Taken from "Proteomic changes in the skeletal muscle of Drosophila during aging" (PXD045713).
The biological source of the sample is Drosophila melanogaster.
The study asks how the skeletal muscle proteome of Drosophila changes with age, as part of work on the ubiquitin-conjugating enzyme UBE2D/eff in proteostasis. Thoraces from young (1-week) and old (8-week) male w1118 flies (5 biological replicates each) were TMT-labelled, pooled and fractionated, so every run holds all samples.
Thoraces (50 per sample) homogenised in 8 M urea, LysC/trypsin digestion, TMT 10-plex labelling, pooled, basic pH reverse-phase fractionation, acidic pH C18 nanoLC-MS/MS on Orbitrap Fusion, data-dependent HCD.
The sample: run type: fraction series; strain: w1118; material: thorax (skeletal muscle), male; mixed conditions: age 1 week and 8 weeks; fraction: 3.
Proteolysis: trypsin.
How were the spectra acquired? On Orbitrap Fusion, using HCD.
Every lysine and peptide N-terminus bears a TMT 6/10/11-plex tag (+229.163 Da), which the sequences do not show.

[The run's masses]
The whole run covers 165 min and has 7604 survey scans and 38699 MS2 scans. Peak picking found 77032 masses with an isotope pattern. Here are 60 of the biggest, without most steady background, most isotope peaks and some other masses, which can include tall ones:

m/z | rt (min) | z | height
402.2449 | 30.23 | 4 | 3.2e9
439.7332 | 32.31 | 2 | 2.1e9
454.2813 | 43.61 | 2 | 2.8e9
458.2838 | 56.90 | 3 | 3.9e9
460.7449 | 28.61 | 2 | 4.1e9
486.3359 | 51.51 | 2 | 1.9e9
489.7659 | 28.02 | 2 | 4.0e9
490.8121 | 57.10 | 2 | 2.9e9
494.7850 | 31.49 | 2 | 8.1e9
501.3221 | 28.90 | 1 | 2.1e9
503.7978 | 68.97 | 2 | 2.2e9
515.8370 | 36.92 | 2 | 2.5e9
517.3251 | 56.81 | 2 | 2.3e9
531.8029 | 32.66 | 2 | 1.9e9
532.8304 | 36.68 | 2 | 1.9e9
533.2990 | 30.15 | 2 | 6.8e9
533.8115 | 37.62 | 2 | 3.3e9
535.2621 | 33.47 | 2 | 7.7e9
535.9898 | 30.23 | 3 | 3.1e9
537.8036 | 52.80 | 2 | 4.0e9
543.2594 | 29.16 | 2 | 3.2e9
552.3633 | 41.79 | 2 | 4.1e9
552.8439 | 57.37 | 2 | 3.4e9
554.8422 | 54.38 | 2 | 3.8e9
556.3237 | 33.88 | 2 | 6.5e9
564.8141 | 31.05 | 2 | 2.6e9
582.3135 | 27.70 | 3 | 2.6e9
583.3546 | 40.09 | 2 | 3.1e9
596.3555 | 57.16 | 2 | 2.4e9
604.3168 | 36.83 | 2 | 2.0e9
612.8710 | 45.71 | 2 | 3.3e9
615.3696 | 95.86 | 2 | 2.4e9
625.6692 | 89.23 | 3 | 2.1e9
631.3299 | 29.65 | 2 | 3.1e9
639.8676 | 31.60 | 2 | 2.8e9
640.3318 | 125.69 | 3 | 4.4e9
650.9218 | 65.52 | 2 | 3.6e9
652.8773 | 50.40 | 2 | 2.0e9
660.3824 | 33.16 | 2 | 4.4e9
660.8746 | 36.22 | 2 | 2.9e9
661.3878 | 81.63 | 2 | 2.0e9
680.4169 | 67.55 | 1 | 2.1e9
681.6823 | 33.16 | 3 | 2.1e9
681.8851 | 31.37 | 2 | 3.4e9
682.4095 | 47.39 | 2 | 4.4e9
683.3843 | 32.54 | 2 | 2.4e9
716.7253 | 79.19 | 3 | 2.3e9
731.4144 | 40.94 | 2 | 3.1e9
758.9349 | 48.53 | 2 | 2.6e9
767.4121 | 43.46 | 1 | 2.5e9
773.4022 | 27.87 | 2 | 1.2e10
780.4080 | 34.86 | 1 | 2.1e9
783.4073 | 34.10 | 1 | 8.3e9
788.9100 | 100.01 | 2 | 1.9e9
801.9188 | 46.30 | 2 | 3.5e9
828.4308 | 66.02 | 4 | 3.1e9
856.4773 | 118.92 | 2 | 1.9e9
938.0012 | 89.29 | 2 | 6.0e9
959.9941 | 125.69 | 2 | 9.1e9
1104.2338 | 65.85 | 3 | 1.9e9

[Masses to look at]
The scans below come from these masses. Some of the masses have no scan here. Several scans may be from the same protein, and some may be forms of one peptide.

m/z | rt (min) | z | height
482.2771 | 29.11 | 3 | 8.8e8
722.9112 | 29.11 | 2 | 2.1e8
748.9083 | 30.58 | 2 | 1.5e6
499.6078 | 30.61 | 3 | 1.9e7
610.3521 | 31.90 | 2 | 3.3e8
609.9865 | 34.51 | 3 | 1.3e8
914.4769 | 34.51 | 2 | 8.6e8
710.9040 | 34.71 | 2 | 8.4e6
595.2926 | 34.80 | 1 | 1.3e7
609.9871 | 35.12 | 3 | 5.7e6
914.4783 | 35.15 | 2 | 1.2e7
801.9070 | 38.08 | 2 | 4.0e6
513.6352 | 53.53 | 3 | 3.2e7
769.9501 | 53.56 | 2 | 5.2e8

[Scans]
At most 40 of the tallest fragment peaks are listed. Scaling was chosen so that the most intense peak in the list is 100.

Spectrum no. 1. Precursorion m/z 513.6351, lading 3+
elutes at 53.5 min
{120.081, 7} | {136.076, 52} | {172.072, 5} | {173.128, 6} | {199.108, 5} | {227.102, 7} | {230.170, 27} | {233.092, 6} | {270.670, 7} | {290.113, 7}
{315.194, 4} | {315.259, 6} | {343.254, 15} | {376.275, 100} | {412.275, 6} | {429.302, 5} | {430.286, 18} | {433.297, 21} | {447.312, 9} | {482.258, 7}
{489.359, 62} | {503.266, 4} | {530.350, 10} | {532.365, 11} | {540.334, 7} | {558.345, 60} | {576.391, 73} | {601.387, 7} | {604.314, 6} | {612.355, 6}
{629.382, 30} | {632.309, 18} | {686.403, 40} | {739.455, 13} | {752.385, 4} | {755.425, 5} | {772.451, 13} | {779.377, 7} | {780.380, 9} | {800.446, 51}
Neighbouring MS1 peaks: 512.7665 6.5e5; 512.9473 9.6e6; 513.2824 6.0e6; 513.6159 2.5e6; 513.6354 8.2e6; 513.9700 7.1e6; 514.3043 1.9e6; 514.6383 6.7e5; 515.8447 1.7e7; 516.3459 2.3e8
Ions assigned: y1 376.275, y2 489.359, y3 576.391, y4 739.455, b1 343.254, b2 430.286, b3 558.345, b4 629.382, b5 686.403, b6 800.446, b2-H2O 412.275, b3-H2O 540.334, b4-NH3 612.355, a1 315.259, a3 530.350, a4 601.387, a6 772.451, internal GN 172.072, imm Y 136.076, whole tag 230.170
Peptide call: LSQAGNYSIK (confidence 99%)
Source protein: Protein Obscurin (Obsc, A8DYP0)

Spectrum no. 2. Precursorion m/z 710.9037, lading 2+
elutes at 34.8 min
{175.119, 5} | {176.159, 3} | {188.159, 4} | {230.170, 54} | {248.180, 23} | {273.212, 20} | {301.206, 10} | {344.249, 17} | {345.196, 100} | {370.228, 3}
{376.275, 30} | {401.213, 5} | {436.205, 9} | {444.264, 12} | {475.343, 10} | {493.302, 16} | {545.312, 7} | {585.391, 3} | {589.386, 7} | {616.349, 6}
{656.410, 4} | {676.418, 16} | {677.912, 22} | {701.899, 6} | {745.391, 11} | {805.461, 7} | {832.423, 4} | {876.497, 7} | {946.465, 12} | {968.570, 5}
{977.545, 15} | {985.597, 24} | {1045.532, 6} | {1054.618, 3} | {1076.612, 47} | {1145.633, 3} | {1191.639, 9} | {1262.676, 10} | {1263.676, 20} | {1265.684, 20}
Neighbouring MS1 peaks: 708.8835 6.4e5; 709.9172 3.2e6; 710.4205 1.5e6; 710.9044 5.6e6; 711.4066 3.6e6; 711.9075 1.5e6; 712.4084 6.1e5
Ions assigned: y1 376.275, y2 475.343, y3 589.386, y4 676.418, y5 805.461, y6 876.497, y7 977.545, y8 1076.612, b1 345.196, b2 444.264, b3 545.312, b4 616.349, b5 745.391, b6 832.423, b7 946.465, b8 1045.532, parent-H2O²⁺ 701.899, whole tag 230.170
Peptide call: DVTAESNVK (confidence 99%)
Source protein: Protein Obscurin (Obsc, A8DYP0)

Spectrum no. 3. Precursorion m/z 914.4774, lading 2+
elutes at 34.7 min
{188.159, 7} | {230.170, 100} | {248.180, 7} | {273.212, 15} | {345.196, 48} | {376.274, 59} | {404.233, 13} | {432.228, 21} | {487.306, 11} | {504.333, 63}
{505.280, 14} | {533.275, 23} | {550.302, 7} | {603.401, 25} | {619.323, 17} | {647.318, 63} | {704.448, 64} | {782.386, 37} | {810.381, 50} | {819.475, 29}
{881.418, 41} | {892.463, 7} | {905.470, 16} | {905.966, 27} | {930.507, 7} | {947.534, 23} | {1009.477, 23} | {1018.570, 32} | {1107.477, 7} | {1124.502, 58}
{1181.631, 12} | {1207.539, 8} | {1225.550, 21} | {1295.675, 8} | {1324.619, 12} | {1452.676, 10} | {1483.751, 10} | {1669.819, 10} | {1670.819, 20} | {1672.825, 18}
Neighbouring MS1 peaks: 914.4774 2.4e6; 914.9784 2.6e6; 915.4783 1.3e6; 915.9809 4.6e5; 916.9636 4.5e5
Ions assigned: y1 376.274, y2 504.333, y3 603.401, y4 704.448, y5 819.475, y6 947.534, y7 1018.570, y8 1181.631, y9 1295.675, y11 1483.751, b1 345.196, b2 432.228, b3 533.275, b4 647.318, b5 810.381, b6 881.418, b7 1009.477, b8 1124.502, b9 1225.550, b10 1324.619, b11 1452.676, y2-NH3 487.306, y6-NH3 930.507, b8-NH3 1107.477, b9-H2O 1207.539, a2 404.233, a3 505.280, a4 619.323, a5 782.386, parent-H2O²⁺ 905.470, parent-NH3²⁺ 905.966, whole tag 230.170
Peptide call: DSTNYAQDTVQK (confidence 99%)
Source protein: Protein Obscurin (Obsc, A8DYP0)

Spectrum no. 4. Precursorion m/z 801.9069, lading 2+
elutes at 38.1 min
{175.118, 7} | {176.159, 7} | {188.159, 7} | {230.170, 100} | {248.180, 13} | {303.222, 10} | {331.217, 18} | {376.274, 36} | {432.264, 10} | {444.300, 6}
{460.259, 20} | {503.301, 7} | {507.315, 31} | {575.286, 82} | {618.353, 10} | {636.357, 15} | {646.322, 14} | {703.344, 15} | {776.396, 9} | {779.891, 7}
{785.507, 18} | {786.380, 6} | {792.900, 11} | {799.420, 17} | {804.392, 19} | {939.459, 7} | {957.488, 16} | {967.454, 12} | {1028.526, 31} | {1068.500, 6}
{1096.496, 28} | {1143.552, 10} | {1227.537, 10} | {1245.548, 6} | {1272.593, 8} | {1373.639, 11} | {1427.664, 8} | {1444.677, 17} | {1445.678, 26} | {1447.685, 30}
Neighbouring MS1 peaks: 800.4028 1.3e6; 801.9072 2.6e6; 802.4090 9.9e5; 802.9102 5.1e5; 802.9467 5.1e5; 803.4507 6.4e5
Ions assigned: y1 376.274, y2 507.315, y3 636.357, y4 799.420, y6 957.488, y7 1028.526, y8 1143.552, y9 1272.593, b1 331.217, b2 460.259, b3 575.286, b4 646.322, b5 703.344, b6 804.392, b7 967.454, b8 1096.496, b9 1227.537, b6-H2O 786.380, a1 303.222, a2 432.264, a6 776.396, a7 939.459, a8 1068.500, parent-H2O²⁺ 792.900, whole tag 230.170
Peptide call: TEDAGTYEMK (confidence 99%)
Source protein: Protein Obscurin (Obsc, A8DYP0)

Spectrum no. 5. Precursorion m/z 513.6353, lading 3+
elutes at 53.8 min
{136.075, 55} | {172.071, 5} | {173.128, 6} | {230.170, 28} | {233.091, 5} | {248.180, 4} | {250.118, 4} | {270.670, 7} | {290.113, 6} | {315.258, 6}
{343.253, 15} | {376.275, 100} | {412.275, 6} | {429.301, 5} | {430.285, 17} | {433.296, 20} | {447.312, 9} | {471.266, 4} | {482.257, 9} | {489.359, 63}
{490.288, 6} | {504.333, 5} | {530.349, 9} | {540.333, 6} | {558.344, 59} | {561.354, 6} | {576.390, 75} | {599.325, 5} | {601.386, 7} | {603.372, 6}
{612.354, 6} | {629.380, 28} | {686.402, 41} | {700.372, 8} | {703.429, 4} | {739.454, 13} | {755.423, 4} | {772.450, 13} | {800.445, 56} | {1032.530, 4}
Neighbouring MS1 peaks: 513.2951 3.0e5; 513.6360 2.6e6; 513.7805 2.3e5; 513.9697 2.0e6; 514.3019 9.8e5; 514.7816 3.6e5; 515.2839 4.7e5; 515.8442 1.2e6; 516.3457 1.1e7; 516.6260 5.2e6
Same precursor as scan 1 and at about the same time. The peaks in common include that scan's b3, b4, b5, b6, y1, y2, y3 and y4.
Ions assigned: y1 376.275, y2 489.359, y3 576.390, y4 739.454, b1 343.253, b2 430.285, b3 558.344, b4 629.380, b5 686.402, b6 800.445, b2-H2O 412.275, b3-H2O 540.333, b4-NH3 612.354, b8-H2O 1032.530, a1 315.258, a3 530.349, a4 601.386, a6 772.450, internal GN 172.071, imm Y 136.075, whole tag 230.170
Peptide call: LSQAGNYSIK (confidence 99%)
Source protein: Protein Obscurin (Obsc, A8DYP0)

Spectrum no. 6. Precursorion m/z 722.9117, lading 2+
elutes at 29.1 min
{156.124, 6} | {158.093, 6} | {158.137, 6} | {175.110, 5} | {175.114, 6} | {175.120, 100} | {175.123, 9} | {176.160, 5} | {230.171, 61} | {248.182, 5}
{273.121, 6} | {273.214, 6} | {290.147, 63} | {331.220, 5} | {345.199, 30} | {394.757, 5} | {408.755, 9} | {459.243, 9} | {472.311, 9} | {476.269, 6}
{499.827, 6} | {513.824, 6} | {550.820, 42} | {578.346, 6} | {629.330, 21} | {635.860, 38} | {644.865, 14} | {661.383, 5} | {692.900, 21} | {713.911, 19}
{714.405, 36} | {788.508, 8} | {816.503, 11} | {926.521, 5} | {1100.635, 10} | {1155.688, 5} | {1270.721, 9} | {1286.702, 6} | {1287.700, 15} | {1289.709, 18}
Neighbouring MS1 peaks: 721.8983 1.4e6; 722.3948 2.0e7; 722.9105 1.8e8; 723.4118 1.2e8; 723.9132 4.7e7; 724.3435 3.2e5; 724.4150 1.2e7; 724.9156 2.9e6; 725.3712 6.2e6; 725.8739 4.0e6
Ions assigned: y1 175.120, y2 290.147, y5 629.330, y7 1100.635, y7²⁺ 550.820, b1 345.199, b2 459.243, b3 816.503, b5²⁺ 513.824, b6 1155.688, b6²⁺ 578.346, b7 1270.721, b7²⁺ 635.860, y1-NH3 158.093, y2-NH3 273.121, a3 788.508, parent-H2O²⁺ 713.911, parent-NH3²⁺ 714.405, internal NK 472.311, whole tag 230.171
Peptide call: DNKPLEDR (confidence 98%)
Source protein: Protein Obscurin (Obsc, A8DYP0)

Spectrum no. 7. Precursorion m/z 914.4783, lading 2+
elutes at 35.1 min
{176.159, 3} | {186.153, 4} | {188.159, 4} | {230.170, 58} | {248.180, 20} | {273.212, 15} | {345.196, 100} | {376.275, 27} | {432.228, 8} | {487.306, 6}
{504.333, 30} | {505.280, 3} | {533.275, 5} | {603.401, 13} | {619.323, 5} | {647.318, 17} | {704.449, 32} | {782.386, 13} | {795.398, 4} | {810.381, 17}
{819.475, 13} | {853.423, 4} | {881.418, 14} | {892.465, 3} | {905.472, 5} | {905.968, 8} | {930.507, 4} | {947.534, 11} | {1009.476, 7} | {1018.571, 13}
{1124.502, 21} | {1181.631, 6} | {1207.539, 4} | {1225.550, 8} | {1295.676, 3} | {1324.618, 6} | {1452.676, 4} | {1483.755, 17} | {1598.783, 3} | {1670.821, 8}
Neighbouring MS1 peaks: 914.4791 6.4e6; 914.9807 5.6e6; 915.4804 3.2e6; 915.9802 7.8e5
Same precursor as scan 3 and at about the same time. Recurring here: scan 3's y3, y4, y5, y6, y7, y8, y9 and y11.
Ions assigned: y1 376.275, y2 504.333, y3 603.401, y4 704.449, y5 819.475, y6 947.534, y7 1018.571, y8 1181.631, y9 1295.676, y11 1483.755, b1 345.196, b2 432.228, b3 533.275, b4 647.318, b5 810.381, b6 881.418, b7 1009.476, b8 1124.502, b9 1225.550, b10 1324.618, b11 1452.676, y2-NH3 487.306, y6-NH3 930.507, b9-H2O 1207.539, a3 505.280, a4 619.323, a5 782.386, a6 853.423, parent-H2O²⁺ 905.472, parent-NH3²⁺ 905.968, whole tag 230.170
Peptide call: DSTNYAQDTVQK (confidence 99%)
Source protein: Protein Obscurin (Obsc, A8DYP0)

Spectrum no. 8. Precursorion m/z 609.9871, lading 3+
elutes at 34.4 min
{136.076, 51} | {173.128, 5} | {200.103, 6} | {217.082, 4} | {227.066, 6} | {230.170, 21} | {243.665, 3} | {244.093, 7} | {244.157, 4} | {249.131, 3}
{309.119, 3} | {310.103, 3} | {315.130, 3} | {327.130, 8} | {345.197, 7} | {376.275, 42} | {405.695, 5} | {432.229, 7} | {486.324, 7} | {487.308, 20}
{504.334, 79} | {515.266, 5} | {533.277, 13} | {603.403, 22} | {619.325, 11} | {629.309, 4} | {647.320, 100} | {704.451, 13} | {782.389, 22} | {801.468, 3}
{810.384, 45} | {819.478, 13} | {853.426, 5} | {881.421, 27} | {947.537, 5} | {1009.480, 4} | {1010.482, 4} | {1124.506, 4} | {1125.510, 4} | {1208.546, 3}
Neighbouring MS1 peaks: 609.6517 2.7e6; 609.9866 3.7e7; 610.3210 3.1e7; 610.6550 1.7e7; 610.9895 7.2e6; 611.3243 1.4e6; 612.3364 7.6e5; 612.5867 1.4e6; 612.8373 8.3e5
The same neutral mass as scan 3, at another charge and at about the same time. Recurring here: scan 3's b7, b8, y1, y2, y3, y4, y5 and y6.
Ions assigned: y1 376.275, y2 504.334, y3 603.403, y4 704.451, y5 819.478, y6 947.537, b1 345.197, b2 432.229, b3 533.277, b4 647.320, b5 810.384, b6 881.421, b7 1009.480, b8 1124.506, y2-H2O 486.324, y2-NH3 487.308, y2-NH3²⁺ 244.157, y5-H2O 801.468, b3-H2O 515.266, b4-H2O 629.309, a4 619.325, a5 782.389, a6 853.426, internal AQ 200.103, internal DT 217.082, internal QD 244.093, internal AQD 315.130, imm Y 136.076, whole tag 230.170, b7 M+1 1010.482, b8 M+1 1125.510
Peptide call: DSTNYAQDTVQK (confidence 99%)
Source protein: Protein Obscurin (Obsc, A8DYP0)

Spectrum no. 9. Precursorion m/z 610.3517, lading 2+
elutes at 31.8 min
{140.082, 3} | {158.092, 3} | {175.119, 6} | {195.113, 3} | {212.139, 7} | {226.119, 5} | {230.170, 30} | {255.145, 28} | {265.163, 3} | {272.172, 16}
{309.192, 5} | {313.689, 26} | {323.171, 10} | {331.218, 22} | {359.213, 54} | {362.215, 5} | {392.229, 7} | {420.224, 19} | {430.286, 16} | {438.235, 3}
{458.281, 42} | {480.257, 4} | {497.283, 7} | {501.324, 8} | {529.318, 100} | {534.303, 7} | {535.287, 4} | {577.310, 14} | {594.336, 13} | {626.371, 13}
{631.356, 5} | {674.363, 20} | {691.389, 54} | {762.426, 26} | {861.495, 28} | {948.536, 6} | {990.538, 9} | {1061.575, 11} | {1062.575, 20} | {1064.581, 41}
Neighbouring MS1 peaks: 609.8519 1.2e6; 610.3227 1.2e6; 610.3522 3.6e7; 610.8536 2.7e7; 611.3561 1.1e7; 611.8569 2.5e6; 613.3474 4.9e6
Ions assigned: y1 175.119, y2 272.172, y4 497.283, y5 594.336, y6 691.389, y7 762.426, y8 861.495, b1 359.213, b2 458.281, b3 529.318, b4 626.371, b7 948.536, y1-NH3 158.092, y2-NH3 255.145, y4-NH3 480.257, y5-NH3 577.310, y6-NH3 674.363, a1 331.218, a2 430.286, a3 501.324, internal PP 195.113, internal PQ 226.119, internal PPQ 323.171, internal PPPQ 420.224, whole tag 230.170
Peptide call: EVAPPPQPR (confidence 99%)
Source protein: Protein Obscurin (Obsc, A8DYP0)

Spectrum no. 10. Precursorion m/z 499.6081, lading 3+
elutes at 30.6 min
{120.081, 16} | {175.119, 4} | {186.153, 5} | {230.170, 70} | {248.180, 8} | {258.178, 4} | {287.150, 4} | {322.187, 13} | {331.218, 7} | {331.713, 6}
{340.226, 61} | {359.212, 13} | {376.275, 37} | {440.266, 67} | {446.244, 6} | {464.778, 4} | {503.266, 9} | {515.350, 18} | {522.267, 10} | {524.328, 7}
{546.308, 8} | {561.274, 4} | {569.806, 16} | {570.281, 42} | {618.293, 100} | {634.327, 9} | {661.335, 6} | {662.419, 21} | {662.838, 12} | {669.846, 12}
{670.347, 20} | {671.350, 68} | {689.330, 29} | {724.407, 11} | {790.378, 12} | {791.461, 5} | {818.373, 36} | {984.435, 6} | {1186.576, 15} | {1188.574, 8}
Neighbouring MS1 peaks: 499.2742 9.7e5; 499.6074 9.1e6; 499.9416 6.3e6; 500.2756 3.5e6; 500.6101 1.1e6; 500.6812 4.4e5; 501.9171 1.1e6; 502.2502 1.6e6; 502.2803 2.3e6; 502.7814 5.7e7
Ions assigned: y1 376.275, y3²⁺ 340.226, y5²⁺ 440.266, y8²⁺ 569.806, b1 359.212, b2 446.244, b3 503.266, b4 618.293, b5 689.330, b6 818.373, b8²⁺ 561.274, y2-NH3 515.350, y2-NH3²⁺ 258.178, y3-NH3 662.419, y3-NH3²⁺ 331.713, y4-NH3 791.461, a1 331.218, a5 661.335, a6 790.378, imm F 120.081, whole tag 230.170
Peptide call: ESGDAEFRK (confidence 99%)
Source protein: Protein Obscurin (Obsc, A8DYP0)

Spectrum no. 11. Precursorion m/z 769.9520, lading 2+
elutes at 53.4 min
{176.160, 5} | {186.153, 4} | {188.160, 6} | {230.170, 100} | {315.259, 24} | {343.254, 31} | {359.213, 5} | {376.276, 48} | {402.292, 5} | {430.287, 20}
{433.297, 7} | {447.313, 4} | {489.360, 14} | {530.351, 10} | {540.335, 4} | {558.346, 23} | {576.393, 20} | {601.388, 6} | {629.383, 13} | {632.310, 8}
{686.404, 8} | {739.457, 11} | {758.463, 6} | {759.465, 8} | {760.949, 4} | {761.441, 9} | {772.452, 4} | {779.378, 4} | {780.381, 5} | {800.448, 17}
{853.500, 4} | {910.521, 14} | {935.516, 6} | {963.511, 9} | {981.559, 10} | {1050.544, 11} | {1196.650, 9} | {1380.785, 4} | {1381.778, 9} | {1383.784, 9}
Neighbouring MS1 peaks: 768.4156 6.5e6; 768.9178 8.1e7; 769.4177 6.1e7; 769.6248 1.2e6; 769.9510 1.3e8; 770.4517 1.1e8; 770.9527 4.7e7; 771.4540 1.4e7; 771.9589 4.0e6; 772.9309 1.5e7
The same neutral mass as scan 5, in a different charge state and at about the same time. The peaks in common include that scan's b3, b4, b5, b6, y1, y2, y3 and y4.
Ions assigned: y1 376.276, y2 489.360, y3 576.393, y4 739.457, y5 853.500, y6 910.521, y7 981.559, y9 1196.650, b1 343.254, b2 430.287, b3 558.346, b4 629.383, b5 686.404, b6 800.448, b7 963.511, b8 1050.544, b3-H2O 540.335, a1 315.259, a2 402.292, a3 530.351, a4 601.388, a6 772.452, a7 935.516, parent-H2O²⁺ 760.949, parent-NH3²⁺ 761.441, whole tag 230.170
Peptide call: LSQAGNYSIK (confidence 99%)
Source protein: Protein Obscurin (Obsc, A8DYP0)

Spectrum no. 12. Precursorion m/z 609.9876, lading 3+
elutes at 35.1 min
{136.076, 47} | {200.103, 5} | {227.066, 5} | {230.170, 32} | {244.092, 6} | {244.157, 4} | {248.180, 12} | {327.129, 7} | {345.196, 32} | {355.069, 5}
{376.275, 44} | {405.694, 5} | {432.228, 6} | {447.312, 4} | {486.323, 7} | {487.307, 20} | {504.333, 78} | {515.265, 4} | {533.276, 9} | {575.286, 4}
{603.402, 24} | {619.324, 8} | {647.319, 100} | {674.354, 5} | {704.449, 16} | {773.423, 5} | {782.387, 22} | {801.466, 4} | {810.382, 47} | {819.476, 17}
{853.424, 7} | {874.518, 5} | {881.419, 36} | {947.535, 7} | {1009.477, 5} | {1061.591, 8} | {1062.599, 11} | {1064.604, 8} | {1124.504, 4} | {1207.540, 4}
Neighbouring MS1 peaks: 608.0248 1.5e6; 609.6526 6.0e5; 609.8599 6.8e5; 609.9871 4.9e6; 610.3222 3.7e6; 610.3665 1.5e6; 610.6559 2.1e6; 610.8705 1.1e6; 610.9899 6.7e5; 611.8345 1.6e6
Same neutral mass as scan 3, at another charge and at about the same time. Shared peaks include that scan's b7, b8, y1, y2, y3, y4, y5 and y6.
Ions assigned: y1 376.275, y2 504.333, y3 603.402, y4 704.449, y5 819.476, y6 947.535, b1 345.196, b2 432.228, b3 533.276, b4 647.319, b5 810.382, b6 881.419, b7 1009.477, b8 1124.504, y2-H2O 486.323, y2-NH3 487.307, y2-NH3²⁺ 244.157, y5-H2O 801.466, b3-H2O 515.265, b9-H2O 1207.540, a4 619.324, a5 782.387, a6 853.424, internal AQ 200.103, internal QD 244.092, imm Y 136.076, whole tag 230.170
Peptide call: DSTNYAQDTVQK (confidence 99%)
Source protein: Protein Obscurin (Obsc, A8DYP0)

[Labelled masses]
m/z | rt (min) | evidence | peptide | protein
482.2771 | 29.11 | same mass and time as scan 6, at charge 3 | DNKPLEDR | Obsc
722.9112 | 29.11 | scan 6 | DNKPLEDR | Obsc
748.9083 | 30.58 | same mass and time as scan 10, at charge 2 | ESGDAEFRK | Obsc
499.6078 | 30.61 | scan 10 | ESGDAEFRK | Obsc
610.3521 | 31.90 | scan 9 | EVAPPPQPR | Obsc
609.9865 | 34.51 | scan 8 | DSTNYAQDTVQK | Obsc
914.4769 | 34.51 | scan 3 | DSTNYAQDTVQK | Obsc
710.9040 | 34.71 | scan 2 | DVTAESNVK | Obsc
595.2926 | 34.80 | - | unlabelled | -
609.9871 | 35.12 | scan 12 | DSTNYAQDTVQK | Obsc
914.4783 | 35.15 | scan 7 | DSTNYAQDTVQK | Obsc
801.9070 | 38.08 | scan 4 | TEDAGTYEMK | Obsc
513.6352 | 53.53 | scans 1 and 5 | LSQAGNYSIK | Obsc
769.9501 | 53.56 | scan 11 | LSQAGNYSIK | Obsc

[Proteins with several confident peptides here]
- Scans 1, 2, 3, 4, 5, 6, 7, 8, 9, 10, 11 and 12: 7 peptides of Protein Obscurin (Obsc, A8DYP0). These scans cover residues 79-87, 546-554, 837-848, 1052-1059, 1445-1453, 1475-1484 and 1761-1770 of its 4218 residues.